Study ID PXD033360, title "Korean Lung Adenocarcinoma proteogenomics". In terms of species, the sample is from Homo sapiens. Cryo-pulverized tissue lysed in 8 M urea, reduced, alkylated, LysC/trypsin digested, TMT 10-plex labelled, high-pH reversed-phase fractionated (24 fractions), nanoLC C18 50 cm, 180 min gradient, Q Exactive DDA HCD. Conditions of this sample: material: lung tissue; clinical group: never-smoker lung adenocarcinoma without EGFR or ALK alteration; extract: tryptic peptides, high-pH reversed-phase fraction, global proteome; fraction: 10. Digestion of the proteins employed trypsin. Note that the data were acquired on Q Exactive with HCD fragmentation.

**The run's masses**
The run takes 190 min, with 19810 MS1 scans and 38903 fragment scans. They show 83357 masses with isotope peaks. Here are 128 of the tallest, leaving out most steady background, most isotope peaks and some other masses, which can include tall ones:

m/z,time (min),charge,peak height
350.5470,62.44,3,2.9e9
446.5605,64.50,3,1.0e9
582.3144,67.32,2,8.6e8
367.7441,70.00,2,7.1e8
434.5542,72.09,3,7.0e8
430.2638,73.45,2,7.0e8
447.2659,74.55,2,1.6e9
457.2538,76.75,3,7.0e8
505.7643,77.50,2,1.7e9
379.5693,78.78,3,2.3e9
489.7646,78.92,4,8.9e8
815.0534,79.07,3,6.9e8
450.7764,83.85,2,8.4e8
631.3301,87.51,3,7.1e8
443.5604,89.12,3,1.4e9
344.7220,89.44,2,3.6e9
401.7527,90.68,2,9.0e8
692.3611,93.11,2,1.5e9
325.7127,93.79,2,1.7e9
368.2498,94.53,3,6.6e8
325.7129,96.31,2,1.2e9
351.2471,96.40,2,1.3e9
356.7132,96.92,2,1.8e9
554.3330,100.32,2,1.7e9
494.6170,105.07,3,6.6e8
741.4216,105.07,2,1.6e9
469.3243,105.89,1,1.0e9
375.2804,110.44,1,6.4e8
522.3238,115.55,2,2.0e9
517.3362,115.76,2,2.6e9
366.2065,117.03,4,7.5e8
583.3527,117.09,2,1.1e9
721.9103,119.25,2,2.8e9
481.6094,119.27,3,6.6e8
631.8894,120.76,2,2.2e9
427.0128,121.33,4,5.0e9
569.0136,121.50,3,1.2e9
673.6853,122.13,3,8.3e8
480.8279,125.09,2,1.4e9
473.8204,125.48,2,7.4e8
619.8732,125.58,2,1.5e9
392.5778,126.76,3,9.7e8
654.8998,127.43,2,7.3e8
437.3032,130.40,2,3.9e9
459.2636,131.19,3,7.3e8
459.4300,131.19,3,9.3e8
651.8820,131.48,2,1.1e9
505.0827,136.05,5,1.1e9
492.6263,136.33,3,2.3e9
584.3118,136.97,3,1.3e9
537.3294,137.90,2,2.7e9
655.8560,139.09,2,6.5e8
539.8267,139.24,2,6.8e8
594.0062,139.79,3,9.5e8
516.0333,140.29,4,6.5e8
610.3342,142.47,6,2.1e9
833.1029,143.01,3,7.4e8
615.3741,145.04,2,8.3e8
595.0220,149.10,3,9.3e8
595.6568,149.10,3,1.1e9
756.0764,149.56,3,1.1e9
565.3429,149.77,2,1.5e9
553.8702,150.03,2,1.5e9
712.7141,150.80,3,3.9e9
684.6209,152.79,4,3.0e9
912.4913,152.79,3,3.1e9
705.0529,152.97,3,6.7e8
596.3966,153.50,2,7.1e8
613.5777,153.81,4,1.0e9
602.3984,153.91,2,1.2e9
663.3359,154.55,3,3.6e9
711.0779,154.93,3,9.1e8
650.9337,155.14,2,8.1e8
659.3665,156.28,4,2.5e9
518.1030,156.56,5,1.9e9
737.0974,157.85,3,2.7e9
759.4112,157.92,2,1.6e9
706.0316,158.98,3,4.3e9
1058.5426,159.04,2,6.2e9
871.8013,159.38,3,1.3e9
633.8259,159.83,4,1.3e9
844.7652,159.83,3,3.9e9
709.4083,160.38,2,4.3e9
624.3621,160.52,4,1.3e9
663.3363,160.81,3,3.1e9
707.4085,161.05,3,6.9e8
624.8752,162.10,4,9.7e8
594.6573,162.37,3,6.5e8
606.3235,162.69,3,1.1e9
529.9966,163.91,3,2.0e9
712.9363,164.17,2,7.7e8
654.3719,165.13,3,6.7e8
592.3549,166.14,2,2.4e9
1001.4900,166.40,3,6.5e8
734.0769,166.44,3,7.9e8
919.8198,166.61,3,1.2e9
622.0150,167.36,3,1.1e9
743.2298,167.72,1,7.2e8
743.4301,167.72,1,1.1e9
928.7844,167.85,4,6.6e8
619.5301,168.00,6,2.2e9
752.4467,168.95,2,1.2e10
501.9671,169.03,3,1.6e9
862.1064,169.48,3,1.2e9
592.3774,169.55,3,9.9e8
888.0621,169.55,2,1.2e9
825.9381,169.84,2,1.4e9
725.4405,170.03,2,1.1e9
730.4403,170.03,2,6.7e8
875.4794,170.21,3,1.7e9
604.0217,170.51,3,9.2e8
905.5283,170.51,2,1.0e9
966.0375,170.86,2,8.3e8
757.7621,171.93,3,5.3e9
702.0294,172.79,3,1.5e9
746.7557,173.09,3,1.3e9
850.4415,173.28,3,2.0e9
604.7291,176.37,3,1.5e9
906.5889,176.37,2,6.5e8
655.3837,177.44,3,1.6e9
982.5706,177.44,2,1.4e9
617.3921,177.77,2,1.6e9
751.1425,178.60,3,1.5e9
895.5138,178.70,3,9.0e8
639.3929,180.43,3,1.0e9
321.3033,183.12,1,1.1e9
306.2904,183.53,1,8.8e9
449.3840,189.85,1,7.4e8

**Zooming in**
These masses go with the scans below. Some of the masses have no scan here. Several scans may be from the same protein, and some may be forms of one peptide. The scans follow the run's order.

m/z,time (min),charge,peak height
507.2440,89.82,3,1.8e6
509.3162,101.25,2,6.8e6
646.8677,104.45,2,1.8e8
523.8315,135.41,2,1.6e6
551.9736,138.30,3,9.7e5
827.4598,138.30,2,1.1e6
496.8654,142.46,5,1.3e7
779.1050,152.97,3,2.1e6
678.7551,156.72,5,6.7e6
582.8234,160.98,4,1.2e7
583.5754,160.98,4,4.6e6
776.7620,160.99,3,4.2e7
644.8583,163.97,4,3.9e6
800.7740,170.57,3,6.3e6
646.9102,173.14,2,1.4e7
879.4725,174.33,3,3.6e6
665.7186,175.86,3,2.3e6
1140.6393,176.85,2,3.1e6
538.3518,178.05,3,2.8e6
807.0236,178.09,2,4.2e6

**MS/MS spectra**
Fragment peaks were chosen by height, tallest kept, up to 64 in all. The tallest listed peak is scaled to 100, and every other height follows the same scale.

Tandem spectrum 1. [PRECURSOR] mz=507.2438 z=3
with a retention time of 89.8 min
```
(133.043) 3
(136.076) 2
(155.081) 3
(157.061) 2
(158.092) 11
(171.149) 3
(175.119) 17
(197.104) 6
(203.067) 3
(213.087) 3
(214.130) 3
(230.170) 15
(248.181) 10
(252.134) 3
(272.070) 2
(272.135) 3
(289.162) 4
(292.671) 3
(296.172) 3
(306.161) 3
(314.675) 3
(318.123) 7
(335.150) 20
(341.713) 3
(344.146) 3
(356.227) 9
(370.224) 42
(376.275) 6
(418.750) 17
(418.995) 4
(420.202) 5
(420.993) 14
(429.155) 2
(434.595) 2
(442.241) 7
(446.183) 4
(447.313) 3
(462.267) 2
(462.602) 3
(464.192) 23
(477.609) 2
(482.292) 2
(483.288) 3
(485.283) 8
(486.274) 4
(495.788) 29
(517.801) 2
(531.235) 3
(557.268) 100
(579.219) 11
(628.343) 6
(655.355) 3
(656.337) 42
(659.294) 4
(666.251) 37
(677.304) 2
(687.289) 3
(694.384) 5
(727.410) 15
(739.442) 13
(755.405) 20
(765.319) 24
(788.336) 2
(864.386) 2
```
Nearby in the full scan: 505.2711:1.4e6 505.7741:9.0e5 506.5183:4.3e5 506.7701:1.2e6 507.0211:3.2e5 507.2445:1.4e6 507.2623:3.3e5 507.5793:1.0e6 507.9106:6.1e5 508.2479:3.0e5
Rank 1: no confident match

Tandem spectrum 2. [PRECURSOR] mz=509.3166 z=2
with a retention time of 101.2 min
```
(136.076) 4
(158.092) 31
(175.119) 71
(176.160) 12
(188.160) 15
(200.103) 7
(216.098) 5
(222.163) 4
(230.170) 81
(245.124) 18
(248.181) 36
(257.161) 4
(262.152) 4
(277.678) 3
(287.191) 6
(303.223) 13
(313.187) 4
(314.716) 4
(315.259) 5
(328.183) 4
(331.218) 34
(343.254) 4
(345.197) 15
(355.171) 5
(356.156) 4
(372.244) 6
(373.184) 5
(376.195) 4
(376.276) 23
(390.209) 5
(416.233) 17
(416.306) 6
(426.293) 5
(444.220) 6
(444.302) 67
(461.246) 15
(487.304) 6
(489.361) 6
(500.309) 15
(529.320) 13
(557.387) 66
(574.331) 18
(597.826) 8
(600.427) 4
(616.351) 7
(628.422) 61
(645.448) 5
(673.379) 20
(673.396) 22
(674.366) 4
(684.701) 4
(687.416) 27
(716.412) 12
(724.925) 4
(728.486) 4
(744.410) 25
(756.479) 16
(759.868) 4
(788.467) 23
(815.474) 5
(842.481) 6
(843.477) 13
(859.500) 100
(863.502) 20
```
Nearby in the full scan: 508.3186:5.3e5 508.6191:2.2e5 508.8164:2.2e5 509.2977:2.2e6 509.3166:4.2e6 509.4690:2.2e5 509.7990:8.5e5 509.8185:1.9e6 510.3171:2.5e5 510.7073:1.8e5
Rank 1: [TMT6plex]-TILAQSR (0.99)
Source protein: Tight junction protein 2 (TJP2, Q9UDY2)
Interpreted peaks: 230.170 = tag ion, 175.119 = y1, 444.302 = b2, 557.387 = b3, 628.422 = b4, 331.218 = b1, 158.092 = y1-NH3, 687.416 = y6, 245.124 = y2-NH3, 574.331 = y5, 756.479 = b5, 500.309 = parent-H2O++, 461.246 = y4, 303.223 = a1, 200.103 = internal AQ, 444.220 = y4-NH3, 416.306 = a2, 426.293 = b2-H2O, 216.098 = internal QS, 390.209 = y3, 373.184 = y3-NH3, 728.486 = a5, 600.427 = a4, 262.152 = y2, 313.187 = internal LAQ

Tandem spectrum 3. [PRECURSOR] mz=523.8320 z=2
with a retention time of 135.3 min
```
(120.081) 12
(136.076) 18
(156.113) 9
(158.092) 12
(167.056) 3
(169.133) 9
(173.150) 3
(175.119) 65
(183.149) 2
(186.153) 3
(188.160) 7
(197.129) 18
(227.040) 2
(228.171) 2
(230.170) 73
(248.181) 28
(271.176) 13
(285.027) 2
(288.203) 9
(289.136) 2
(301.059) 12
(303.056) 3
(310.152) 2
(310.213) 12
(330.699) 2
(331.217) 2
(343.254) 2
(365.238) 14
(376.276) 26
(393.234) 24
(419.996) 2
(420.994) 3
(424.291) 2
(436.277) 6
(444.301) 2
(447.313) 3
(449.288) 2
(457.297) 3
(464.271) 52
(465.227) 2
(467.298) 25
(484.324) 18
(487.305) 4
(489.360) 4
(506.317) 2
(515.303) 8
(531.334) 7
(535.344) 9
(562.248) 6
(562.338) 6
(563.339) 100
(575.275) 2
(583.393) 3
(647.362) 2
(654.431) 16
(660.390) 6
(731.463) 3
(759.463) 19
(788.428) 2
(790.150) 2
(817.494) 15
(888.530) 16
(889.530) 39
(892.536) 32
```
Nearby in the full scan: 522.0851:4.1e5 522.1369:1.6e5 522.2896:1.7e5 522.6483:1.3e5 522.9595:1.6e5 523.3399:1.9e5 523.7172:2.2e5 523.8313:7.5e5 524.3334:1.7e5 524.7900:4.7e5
Rank 1: [TMT6plex]-YAVPVLR (0.99)
Source protein: Protein disulfide-isomerase A5 (PDIA5, Q14554)
Interpreted peaks: 563.339 = b3, 230.170 = tag ion, 175.119 = y1, 464.271 = b2, 467.298 = y4-NH3, 393.234 = b1, 759.463 = b5, 484.324 = y4, 136.076 = Y immonium, 197.129 = internal VP, 654.431 = y6, 365.238 = a1, 271.176 = y2-NH3, 310.213 = internal PVL, 158.092 = y1-NH3, 169.133 = internal VP-CO, 535.344 = a3, 288.203 = y2, 660.390 = b4, 436.277 = a2, 731.463 = a5, 583.393 = y5

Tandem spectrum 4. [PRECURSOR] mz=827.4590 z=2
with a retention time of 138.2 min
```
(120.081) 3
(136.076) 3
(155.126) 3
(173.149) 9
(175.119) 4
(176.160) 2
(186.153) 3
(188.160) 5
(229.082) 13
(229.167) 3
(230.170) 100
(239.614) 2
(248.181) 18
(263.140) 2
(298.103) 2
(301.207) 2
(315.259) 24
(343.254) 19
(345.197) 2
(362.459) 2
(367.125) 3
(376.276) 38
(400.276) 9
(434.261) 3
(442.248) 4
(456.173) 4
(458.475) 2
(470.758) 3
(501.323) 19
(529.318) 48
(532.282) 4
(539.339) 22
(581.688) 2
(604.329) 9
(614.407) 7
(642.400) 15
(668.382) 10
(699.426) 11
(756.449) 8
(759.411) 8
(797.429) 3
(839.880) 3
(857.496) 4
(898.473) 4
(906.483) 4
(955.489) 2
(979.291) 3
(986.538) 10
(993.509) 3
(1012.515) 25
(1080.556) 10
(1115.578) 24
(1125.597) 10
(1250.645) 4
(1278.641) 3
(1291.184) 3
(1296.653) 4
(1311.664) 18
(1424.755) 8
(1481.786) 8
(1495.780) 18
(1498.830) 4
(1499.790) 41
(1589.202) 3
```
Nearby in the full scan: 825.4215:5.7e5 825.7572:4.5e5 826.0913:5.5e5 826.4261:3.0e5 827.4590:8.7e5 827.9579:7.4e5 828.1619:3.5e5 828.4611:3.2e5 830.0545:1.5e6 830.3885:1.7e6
Rank 1: [TMT6plex]-LGEIGGTEEYK[TMT6plex] (0.99)
Source protein: ATP-citrate synthase (ACLY, P53396)
Interpreted peaks: 230.170 = tag ion, 529.318 = b3, 376.276 = y1, 1012.515 = y7, 1115.578 = b9, 315.259 = a1, 539.339 = y2, 501.323 = a3, 343.254 = b1, 1311.664 = y10, 642.400 = b4, 699.426 = b5, 986.538 = b8, 1125.597 = y8, 668.382 = y3, 400.276 = b2, 756.449 = b6, 614.407 = a4, 898.473 = y5, 857.496 = b7, 1250.645 = a10, 1278.641 = b10, 797.429 = y4, 136.076 = Y immonium, 955.489 = y6

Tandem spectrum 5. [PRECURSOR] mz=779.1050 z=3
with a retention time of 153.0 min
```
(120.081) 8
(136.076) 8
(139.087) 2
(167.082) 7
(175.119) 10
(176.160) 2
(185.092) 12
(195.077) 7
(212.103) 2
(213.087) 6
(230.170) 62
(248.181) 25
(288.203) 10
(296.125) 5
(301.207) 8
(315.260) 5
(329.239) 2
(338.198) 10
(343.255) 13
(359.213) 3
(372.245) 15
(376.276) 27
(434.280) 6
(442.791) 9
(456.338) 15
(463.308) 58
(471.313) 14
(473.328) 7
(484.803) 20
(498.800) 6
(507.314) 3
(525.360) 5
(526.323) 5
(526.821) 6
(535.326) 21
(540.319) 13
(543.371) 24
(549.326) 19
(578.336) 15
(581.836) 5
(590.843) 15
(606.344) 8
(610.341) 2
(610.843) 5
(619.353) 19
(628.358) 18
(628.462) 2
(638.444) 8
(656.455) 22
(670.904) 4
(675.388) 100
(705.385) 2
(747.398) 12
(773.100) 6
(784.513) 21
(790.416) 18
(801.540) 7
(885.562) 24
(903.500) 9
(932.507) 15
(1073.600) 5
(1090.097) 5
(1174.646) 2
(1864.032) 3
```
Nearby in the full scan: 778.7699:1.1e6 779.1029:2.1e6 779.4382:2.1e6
Rank 1: [TMT6plex]-LISLQM[Oxidation]ETTGLIDPDSK[TMT6plex] (0.90)
Source protein: Microtubule-actin cross-linking factor 1, isoforms 1/2/3/4/5 (MACF1, Q9UPN3)
Interpreted peaks: 675.388 = y4, 230.170 = tag ion, 463.308 = y2, 376.276 = y1, 543.371 = b3, 656.455 = b4, 784.513 = b5, 790.416 = y5, 578.336 = y3, 456.338 = b2, 343.255 = b1, 185.092 = internal DP-CO, 338.198 = y4++, 903.500 = y6, 638.444 = b4-H2O, 773.100 = parent-H2O+++, 213.087 = internal DP, 525.360 = b3-H2O, 1073.600 = y8, 315.260 = a1, 1174.646 = y9, 628.462 = a4

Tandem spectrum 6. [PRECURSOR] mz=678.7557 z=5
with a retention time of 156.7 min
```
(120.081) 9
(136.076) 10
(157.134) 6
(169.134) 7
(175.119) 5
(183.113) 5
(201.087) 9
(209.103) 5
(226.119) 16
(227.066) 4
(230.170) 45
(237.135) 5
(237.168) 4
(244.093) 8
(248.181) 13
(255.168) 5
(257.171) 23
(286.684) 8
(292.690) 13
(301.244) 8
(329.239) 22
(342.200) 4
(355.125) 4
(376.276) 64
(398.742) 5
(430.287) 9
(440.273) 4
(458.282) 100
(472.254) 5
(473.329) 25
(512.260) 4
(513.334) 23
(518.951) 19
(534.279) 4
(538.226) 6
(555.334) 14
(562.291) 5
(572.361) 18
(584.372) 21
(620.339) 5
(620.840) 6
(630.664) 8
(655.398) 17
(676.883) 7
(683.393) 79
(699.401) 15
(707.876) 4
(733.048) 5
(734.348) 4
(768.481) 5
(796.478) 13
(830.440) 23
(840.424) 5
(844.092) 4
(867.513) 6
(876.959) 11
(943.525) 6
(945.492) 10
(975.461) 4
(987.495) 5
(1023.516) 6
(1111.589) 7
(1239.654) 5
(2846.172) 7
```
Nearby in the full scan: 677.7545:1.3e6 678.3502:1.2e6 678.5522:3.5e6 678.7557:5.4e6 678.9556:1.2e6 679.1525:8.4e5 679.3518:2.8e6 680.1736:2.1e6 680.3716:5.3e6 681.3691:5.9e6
Rank 1: [TMT6plex]-VEPQLAEDQPVHGDLDLVM[Oxidation]NLMDAHK[TMT6plex] isolated at M+1 (0.80); [TMT6plex]-VEPQLAEDQP[Oxidation]VHGDLDLVMNLMDAHK[TMT6plex] isolated at M+1 (0.10)
Source protein: Microtubule-actin cross-linking factor 1, isoforms 1/2/3/4/5 (MACF1, Q9UPN3)
Interpreted peaks (best match): 458.282 = b2, 683.393 = b4, 376.276 = y1, 230.170 = tag ion, 513.334 = y2, 830.440 = y5, 257.171 = y2++, 329.239 = b1, 584.372 = y3, 655.398 = a4, 226.119 = internal PQ, 699.401 = y4, 555.334 = b3, 292.690 = y3++, 796.478 = b5, 430.287 = a2, 201.087 = internal AE, 244.093 = internal DQ, 301.244 = a1, 1111.589 = b8, 943.525 = y6, 867.513 = b6, 209.103 = internal AH, 768.481 = a5, 1239.654 = b9, 237.135 = internal VH, 342.200 = internal LDL, 440.273 = b2-H2O

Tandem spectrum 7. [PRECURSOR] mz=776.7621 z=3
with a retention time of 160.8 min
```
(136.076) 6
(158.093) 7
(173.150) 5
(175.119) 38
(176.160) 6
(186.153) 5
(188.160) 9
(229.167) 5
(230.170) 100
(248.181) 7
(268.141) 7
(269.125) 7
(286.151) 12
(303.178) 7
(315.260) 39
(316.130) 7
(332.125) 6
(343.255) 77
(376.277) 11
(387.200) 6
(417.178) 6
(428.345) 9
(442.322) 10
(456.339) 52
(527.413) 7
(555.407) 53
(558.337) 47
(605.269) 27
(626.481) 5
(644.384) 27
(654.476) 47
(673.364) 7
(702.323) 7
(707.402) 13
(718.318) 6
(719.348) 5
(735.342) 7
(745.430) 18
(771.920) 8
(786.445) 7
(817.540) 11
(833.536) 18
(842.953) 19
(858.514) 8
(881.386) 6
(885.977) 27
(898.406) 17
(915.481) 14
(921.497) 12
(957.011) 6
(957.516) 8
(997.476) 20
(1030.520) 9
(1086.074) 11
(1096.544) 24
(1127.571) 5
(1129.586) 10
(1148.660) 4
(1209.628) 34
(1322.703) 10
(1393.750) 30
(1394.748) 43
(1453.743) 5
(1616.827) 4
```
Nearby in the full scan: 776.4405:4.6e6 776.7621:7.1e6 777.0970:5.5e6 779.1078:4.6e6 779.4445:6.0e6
Rank 1: [TMT6plex]-LVSDTIGQRVDEIDAAIQR (0.99)
Source protein: Microtubule-actin cross-linking factor 1, isoforms 1/2/3/4/5 (MACF1, Q9UPN3)
Interpreted peaks: 230.170 = tag ion, 343.255 = b1, 558.337 = y5, 315.260 = a1, 175.119 = y1, 885.977 = b14++, 644.384 = b4, 842.953 = y15++, 745.430 = b5, 707.402 = b11++, 286.151 = y2-NH3, 921.497 = b15++, 442.322 = b2, 1129.586 = y10, 1030.520 = y9, 957.516 = b16++ iso1, 858.514 = b6, 771.920 = b12++, 673.364 = y6, 786.445 = y7, 303.178 = y2, 158.093 = y1-NH3, 957.011 = b16++, 1453.743 = y13-NH3

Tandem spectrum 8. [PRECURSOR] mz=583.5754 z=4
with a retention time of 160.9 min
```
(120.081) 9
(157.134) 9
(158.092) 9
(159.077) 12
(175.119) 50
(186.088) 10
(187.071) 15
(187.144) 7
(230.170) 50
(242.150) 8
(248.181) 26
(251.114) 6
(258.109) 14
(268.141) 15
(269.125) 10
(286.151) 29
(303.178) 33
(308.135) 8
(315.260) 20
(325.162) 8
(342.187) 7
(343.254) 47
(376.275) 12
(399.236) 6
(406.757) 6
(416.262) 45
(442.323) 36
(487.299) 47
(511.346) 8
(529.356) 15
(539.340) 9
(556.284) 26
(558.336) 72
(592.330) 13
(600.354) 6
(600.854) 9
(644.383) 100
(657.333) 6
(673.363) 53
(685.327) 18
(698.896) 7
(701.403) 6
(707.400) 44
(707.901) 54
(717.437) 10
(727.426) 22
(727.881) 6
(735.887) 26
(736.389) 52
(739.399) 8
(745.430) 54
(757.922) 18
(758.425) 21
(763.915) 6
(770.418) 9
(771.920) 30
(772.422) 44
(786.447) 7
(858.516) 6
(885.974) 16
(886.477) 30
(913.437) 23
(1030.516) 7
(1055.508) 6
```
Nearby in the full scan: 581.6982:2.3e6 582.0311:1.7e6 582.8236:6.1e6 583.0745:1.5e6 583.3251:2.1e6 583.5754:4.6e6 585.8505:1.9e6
Rank 1: [TMT6plex]-LVSDTIGQRVDEIDAAIQR isolated at M+3 (0.99)
Source protein: Microtubule-actin cross-linking factor 1, isoforms 1/2/3/4/5 (MACF1, Q9UPN3)
Interpreted peaks: 644.383 = b4, 558.336 = y5, 707.901 = b11++ iso1, 745.430 = b5, 673.363 = y6, 736.389 = y13++ iso1, 175.119 = y1, 230.170 = tag ion, 343.254 = b1, 487.299 = y4, 416.262 = y3, 772.422 = b12++ iso1, 707.400 = b11++, 442.323 = b2, 303.178 = y2, 771.920 = b12++, 886.477 = b14++ iso1, 286.151 = y2-NH3, 735.887 = y13++, 727.426 = b5-H2O, 315.260 = a1, 885.974 = b14++, 187.071 = internal DA, 529.356 = b3, 258.109 = internal DAA, 159.077 = internal DA-CO, 186.088 = internal GQ, 717.437 = a5, 158.092 = y1-NH3, 600.854 = b9++ iso1, 511.346 = b3-H2O, 242.150 = internal IQ, 1030.516 = y9, 786.447 = y7, 342.187 = internal GQR, 399.236 = y3-NH3, 600.354 = b9++, 858.516 = b6

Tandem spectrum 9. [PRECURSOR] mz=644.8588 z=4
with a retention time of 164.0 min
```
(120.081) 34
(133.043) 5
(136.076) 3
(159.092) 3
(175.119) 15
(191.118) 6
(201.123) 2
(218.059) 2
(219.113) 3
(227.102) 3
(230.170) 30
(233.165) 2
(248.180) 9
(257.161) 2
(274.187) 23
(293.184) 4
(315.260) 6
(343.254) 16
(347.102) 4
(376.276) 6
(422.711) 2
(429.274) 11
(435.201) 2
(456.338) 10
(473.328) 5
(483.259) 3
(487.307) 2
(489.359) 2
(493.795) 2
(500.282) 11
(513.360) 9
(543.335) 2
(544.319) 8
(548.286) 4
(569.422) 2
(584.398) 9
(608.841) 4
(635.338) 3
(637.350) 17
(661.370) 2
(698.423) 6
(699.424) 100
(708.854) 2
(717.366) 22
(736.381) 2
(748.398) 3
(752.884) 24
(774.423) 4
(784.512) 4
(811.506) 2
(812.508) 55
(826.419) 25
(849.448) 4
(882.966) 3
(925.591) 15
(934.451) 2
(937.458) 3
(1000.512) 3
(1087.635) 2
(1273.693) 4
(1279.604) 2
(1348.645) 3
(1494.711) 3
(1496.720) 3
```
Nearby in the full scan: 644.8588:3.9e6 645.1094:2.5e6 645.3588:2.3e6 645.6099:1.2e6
Rank 1: [TMT6plex]-ILGADLIFAC[Carbamidomethyl]GETEK[TMT6plex]PEVR (0.99)
Source protein: Microtubule-actin cross-linking factor 1, isoforms 1/2/3/4/5 (MACF1, Q9UPN3)
Interpreted peaks: 699.424 = b5, 812.508 = b6, 120.081 = F immonium, 230.170 = tag ion, 826.419 = y12++, 752.884 = y11++, 274.187 = y2, 717.366 = y10++, 637.350 = y9++, 343.254 = b1, 175.119 = y1, 925.591 = b7, 500.282 = y4, 429.274 = y5++, 456.338 = b2, 513.360 = b3, 584.398 = b4, 544.319 = y7++, 315.260 = a1, 191.118 = internal FA-CO, 133.043 = C(cam) immonium, 784.512 = a6, 608.841 = y8++, 1273.693 = y9, 347.102 = internal C[Carbamidomethyl]GE, 227.102 = internal PE, 219.113 = internal FA, 882.966 = y13++, 483.259 = y4-NH3, 708.854 = y10-NH3++, 1087.635 = y7, 218.059 = internal C[Carbamidomethyl]G, 257.161 = y2-NH3, 493.795 = y6++, 487.307 = internal EK[TMT6plex]

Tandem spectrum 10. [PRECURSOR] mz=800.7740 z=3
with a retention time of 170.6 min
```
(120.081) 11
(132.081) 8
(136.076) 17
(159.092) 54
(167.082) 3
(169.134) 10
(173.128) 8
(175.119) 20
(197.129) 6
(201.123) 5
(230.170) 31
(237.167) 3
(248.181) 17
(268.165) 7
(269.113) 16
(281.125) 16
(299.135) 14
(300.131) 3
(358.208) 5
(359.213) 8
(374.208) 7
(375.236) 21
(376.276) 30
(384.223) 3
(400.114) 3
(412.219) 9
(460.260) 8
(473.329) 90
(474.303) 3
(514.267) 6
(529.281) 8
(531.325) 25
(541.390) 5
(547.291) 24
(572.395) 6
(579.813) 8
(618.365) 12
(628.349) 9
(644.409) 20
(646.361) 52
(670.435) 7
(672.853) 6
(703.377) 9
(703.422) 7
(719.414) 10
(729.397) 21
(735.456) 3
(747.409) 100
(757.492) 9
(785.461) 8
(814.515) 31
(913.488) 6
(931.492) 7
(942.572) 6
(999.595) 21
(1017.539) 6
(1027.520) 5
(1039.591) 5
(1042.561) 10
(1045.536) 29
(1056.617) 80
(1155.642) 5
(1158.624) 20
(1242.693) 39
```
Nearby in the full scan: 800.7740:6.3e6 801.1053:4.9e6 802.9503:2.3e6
Rank 1: [TMT6plex]-ETSVTPSNLWGGQGLLGVSIR (0.99)
Source protein: Golgi reassembly-stacking protein 2 (GORASP2, Q9H8Y8)
Interpreted peaks: 747.409 = b5, 1056.617 = y11, 159.092 = W immonium, 646.361 = b4, 1242.693 = y12, 814.515 = y8, 230.170 = tag ion, 1045.536 = b8, 531.325 = y5, 547.291 = b3, 375.236 = y3, 729.397 = b5-H2O, 999.595 = y10, 644.409 = y6, 175.119 = y1, 1158.624 = b9, 281.125 = internal PSN-H2O, 299.135 = internal PSN, 618.365 = a4, 719.414 = a5, 628.349 = b4-H2O, 757.492 = y7, 412.219 = internal PSNL, 359.213 = b1, 460.260 = b2, 529.281 = b3-H2O, 173.128 = internal VT-CO, 931.492 = b7, 1017.539 = a8, 913.488 = b7-H2O, 942.572 = y9, 201.123 = internal VT, 358.208 = y3-NH3, 1039.591 = y11-NH3, 1027.520 = b8-H2O, 300.131 = internal GGQG, 474.303 = y4

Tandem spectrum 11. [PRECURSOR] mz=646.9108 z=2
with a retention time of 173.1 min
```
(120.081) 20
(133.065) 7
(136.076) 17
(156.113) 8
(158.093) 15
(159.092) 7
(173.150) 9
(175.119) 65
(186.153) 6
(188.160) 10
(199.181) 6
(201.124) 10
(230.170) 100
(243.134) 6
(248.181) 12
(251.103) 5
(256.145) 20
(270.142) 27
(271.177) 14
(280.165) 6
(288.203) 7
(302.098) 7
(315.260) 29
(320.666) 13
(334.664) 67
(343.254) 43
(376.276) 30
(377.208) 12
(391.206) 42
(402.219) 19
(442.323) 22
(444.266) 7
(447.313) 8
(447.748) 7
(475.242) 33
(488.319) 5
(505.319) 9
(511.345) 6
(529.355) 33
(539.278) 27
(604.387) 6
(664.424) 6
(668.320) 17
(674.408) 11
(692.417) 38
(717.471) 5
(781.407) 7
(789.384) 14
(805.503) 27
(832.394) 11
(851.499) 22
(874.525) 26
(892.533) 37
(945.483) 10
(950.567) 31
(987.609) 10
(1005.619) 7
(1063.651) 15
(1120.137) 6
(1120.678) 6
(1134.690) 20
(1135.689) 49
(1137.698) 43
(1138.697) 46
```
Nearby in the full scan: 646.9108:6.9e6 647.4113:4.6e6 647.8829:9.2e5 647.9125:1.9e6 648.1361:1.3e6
Rank 1: [TMT6plex]-LVSYLSLLR (0.99)
Source protein: Microtubule-actin cross-linking factor 1, isoforms 1/2/3/4/5 (MACF1, Q9UPN3)
Interpreted peaks: 230.170 = tag ion, 175.119 = y1, 343.254 = b1, 692.417 = b4, 892.533 = b6, 529.355 = b3, 950.567 = y8, 315.260 = a1, 805.503 = b5, 874.525 = b6-H2O, 442.323 = b2, 851.499 = y7, 136.076 = Y immonium, 158.093 = y1-NH3, 271.177 = y2-NH3, 674.408 = b4-H2O, 987.609 = b7-H2O, 1005.619 = b7, 288.203 = y2, 511.345 = b3-H2O, 664.424 = a4, 488.319 = y4

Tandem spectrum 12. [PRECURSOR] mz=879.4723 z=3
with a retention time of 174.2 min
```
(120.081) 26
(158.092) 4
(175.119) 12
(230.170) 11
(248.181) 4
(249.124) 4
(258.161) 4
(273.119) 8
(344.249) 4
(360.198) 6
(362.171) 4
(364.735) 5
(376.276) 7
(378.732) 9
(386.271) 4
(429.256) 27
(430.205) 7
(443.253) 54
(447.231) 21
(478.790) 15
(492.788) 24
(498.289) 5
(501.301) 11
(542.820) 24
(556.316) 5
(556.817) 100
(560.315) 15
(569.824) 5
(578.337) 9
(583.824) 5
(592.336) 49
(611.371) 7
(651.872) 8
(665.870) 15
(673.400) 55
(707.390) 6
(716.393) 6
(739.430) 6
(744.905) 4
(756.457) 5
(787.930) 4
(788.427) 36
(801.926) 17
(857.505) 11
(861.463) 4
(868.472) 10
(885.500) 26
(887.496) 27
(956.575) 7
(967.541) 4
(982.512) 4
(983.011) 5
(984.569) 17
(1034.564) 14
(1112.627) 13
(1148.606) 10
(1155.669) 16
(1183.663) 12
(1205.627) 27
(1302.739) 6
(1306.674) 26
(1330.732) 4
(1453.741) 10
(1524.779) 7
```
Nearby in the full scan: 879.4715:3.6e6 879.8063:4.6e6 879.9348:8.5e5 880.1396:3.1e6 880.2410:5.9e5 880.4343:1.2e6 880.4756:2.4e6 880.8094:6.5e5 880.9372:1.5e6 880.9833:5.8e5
Rank 1: [TMT6plex]-REIQEVQAFTGNFVDLISGQR (0.99)
Source protein: Microtubule-actin cross-linking factor 1, isoforms 1/2/3/4/5 (MACF1, Q9UPN3)
Interpreted peaks: 556.817 = b7++, 673.400 = y6, 443.253 = b5++, 592.336 = b8++, 788.427 = y7, 1205.627 = y11, 887.496 = y8, 120.081 = F immonium, 1306.674 = y12, 885.500 = b5, 492.788 = b6++, 447.231 = y4, 984.569 = b6, 801.926 = b12++, 1155.669 = a8, 560.315 = y5, 665.870 = b9++, 1034.564 = y9, 1112.627 = b7, 175.119 = y1, 1183.663 = b8, 230.170 = tag ion, 857.505 = a5, 868.472 = b5-NH3, 1148.606 = y10, 1453.741 = y13, 378.732 = b4++, 273.119 = internal TGN, 1524.779 = y14, 430.205 = y4-NH3, 956.575 = a6, 611.371 = b3-NH3, 360.198 = y3, 1302.739 = a9, 716.393 = b10++, 739.430 = b4-NH3, 707.390 = b10-H2O++, 983.011 = b15++ iso1, 756.457 = b4, 583.824 = b8-NH3++, 498.289 = b2-NH3, 386.271 = b1, 362.171 = internal FVD, 744.905 = b11++, 1330.732 = b9, 967.541 = b6-NH3, 258.161 = b2++, 249.124 = internal FT, 158.092 = y1-NH3, 982.512 = b15++

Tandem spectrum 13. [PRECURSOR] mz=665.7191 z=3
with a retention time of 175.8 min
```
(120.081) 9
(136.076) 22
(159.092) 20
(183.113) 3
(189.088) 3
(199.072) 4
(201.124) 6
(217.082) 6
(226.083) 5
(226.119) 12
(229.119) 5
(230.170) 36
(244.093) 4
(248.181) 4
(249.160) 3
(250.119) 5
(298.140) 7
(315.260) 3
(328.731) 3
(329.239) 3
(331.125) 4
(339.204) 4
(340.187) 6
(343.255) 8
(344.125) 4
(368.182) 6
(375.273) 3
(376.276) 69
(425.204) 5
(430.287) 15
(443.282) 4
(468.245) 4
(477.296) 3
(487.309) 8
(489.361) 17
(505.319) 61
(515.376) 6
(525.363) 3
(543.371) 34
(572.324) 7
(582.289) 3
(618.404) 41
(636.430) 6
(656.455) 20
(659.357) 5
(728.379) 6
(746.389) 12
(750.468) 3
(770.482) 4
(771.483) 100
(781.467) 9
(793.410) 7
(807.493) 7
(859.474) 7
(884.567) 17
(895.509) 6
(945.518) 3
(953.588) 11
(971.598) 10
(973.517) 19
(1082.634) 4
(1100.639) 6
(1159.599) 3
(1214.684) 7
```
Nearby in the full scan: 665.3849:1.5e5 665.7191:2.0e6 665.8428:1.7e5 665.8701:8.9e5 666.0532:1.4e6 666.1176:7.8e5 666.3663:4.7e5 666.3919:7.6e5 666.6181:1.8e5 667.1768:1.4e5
Rank 1: [TMT6plex]-LSILDLSENYLEK[TMT6plex] (0.99)
Source protein: NLR family CARD domain-containing protein 4 (NLRC4, Q9NPP4)
Interpreted peaks: 771.483 = b5, 376.276 = y1, 505.319 = y2, 618.404 = y3, 230.170 = tag ion, 543.371 = b3, 136.076 = Y immonium, 656.455 = b4, 884.567 = b6, 430.287 = b2, 953.588 = b7-H2O, 971.598 = b7, 781.467 = y4, 343.255 = b1, 487.309 = y2-H2O, 1214.684 = b9, 217.082 = internal SE, 515.376 = a3, 201.124 = internal SI, 1100.639 = b8, 895.509 = y5, 229.119 = internal LD, 226.083 = internal EN-H2O, 244.093 = internal EN, 331.125 = internal SEN, 199.072 = internal SE-H2O, 1082.634 = b8-H2O, 183.113 = internal SI-H2O, 189.088 = internal SE-CO, 315.260 = a1, 525.363 = b3-H2O

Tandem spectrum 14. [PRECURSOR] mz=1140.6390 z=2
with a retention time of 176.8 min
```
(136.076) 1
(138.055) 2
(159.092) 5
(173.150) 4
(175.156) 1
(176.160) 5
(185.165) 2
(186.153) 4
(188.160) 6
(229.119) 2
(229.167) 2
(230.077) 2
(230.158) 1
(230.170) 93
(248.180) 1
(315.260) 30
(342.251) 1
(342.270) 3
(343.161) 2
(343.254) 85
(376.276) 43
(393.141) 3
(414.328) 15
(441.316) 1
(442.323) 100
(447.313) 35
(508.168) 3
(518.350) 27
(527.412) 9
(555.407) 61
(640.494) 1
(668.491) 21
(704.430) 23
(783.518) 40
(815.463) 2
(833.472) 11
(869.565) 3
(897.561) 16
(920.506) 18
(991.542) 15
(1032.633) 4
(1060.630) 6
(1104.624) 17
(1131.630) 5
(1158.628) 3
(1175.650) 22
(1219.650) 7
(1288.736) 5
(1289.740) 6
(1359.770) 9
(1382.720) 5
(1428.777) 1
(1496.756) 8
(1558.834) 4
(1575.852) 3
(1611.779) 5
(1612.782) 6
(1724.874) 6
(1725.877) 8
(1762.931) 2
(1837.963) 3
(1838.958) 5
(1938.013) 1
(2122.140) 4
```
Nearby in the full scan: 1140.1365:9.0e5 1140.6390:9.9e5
Rank 1: [TMT6plex]-LVILDNYDLASEWAAK[TMT6plex] isolated at M+1 (0.99)
Source protein: Glucosamine-6-phosphate deaminase 2 (GNPDA2, Q8TDQ7)
Interpreted peaks: 442.323 = b2, 230.170 = tag ion, 343.254 = b1, 555.407 = b3, 376.276 = y1, 783.518 = b5, 447.313 = y2, 315.260 = a1, 518.350 = y3, 704.430 = y4, 1175.650 = b8, 668.491 = b4, 920.506 = y6, 1104.624 = y8, 897.561 = b6, 414.328 = a2, 991.542 = y7, 833.472 = y5, 527.412 = a3, 1359.770 = b10, 1496.756 = y11, 1725.877 = y13 iso1, 1219.650 = y9, 1724.874 = y13, 1612.782 = y12 iso1, 1289.740 = b9 iso1, 1060.630 = b7, 1611.779 = y12, 1288.736 = b9, 1131.630 = parent-NH3++, 1838.958 = y14 iso1, 159.092 = W immonium, 1382.720 = y10, 1032.633 = a7, 1558.834 = b12-NH3, 1837.963 = y14, 508.168 = internal DNYD, 869.565 = a6, 1158.628 = b8-NH3, 393.141 = internal DNY, 1575.852 = b12, 229.119 = internal LD, 230.077 = internal DN, 343.161 = internal LDN, 815.463 = y5-H2O, 136.076 = Y immonium, 640.494 = a4

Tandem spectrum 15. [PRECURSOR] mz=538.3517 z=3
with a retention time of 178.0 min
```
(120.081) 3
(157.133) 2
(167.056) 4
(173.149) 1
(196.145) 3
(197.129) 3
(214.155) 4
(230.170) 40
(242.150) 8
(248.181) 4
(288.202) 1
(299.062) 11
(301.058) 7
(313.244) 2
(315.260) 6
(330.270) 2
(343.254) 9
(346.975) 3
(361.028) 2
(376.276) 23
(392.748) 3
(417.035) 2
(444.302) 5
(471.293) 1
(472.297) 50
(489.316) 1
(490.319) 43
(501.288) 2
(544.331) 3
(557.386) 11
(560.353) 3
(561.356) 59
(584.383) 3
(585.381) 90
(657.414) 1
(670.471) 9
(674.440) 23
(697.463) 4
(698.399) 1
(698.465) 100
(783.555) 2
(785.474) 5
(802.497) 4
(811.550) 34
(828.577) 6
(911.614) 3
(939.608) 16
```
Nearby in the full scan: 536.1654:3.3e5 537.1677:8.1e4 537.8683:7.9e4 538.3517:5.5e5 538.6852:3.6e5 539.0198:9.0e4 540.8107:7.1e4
Rank 1: [TMT6plex]-LELLLQIANK[TMT6plex] (0.99)
Source protein: Microtubule-actin cross-linking factor 1, isoforms 1/2/3/4/5 (MACF1, Q9UPN3)
Interpreted peaks: 698.465 = b4, 585.381 = b3, 561.356 = y3, 472.297 = b2, 490.319 = y2, 230.170 = tag ion, 811.550 = b5, 376.276 = y1, 674.440 = y4, 939.608 = b6, 557.386 = a3, 670.471 = a4, 343.254 = b1, 242.150 = internal LQ, 315.260 = a1, 785.474 = y5-NH3, 444.302 = a2, 802.497 = y5, 214.155 = internal LQ-CO, 544.331 = y3-NH3, 911.614 = a6, 783.555 = a5, 657.414 = y4-NH3

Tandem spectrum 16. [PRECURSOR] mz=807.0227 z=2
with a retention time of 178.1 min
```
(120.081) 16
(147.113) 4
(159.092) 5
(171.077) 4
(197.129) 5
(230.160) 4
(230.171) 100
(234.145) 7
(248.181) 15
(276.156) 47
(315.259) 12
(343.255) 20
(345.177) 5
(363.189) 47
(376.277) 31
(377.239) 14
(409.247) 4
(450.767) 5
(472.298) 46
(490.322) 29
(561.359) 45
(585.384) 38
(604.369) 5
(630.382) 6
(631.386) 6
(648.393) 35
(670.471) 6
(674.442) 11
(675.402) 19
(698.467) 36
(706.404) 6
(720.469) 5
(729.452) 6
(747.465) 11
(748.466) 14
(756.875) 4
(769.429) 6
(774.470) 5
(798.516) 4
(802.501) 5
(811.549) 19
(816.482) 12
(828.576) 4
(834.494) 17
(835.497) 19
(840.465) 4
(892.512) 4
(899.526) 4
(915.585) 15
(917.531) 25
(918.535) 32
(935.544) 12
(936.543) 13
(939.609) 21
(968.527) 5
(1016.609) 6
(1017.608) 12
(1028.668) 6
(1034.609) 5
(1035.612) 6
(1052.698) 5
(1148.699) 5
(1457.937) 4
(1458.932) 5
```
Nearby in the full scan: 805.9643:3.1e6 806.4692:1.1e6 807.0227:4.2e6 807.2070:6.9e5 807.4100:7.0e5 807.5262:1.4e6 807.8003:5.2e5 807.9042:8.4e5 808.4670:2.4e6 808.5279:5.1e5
Same neutral mass as scan 15, in a different charge state and at about the same time. Shared peaks include that scan's b4, b5, b6, y1, y2, y3, y4 and y5.
Rank 1: [TMT6plex]-LELLLQIANK[TMT6plex] (0.99)
Source protein: Microtubule-actin cross-linking factor 1, isoforms 1/2/3/4/5 (MACF1, Q9UPN3)
Interpreted peaks: 230.171 = tag ion, 472.298 = b2, 561.359 = y3, 585.384 = b3, 698.467 = b4, 376.277 = y1, 490.322 = y2, 939.609 = b6, 343.255 = b1, 811.549 = b5, 915.585 = y6, 315.259 = a1, 674.442 = y4, 670.471 = a4, 1028.668 = y7, 802.501 = y5, 1052.698 = b7, 798.516 = parent-NH3++

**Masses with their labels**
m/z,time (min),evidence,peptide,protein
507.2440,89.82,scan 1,unassigned,-
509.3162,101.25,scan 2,[TMT6plex]-TILAQSR,TJP2
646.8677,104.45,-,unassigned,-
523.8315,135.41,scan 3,[TMT6plex]-YAVPVLR,PDIA5
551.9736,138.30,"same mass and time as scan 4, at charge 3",[TMT6plex]-LGEIGGTEEYK[TMT6plex],ACLY
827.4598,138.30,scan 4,[TMT6plex]-LGEIGGTEEYK[TMT6plex],ACLY
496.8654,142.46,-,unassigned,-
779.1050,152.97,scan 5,[TMT6plex]-LISLQM[Oxidation]ETTGLIDPDSK[TMT6plex],MACF1
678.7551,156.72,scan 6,[TMT6plex]-VEPQLAEDQPVHGDLDLVM[Oxidation]NLMDAHK[TMT6plex] isolated at M+1 (site uncertain),MACF1
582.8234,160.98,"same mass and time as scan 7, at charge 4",[TMT6plex]-LVSDTIGQRVDEIDAAIQR,MACF1
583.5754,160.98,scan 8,[TMT6plex]-LVSDTIGQRVDEIDAAIQR isolated at M+3,MACF1
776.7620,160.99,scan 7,[TMT6plex]-LVSDTIGQRVDEIDAAIQR,MACF1
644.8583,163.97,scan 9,[TMT6plex]-ILGADLIFAC[Carbamidomethyl]GETEK[TMT6plex]PEVR,MACF1
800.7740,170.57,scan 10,[TMT6plex]-ETSVTPSNLWGGQGLLGVSIR,GORASP2
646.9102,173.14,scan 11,[TMT6plex]-LVSYLSLLR,MACF1
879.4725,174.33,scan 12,[TMT6plex]-REIQEVQAFTGNFVDLISGQR,MACF1
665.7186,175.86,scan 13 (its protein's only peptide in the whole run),[TMT6plex]-LSILDLSENYLEK[TMT6plex],NLRC4 (rests on one peptide)
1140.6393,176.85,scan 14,[TMT6plex]-LVILDNYDLASEWAAK[TMT6plex] isolated at M+1,GNPDA2
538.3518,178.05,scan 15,[TMT6plex]-LELLLQIANK[TMT6plex],MACF1
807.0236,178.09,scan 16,[TMT6plex]-LELLLQIANK[TMT6plex],MACF1

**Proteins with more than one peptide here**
- Scans 5, 6, 7, 8, 9, 11, 12, 15 and 16: 7 peptides of Microtubule-actin cross-linking factor 1, isoforms 1/2/3/4/5 (MACF1, Q9UPN3). These scans cover residues 426-435, 2464-2480, 2577-2597, 3375-3383, 5654-5672, 6066-6084 and 6680-6705 of its 7388 residues.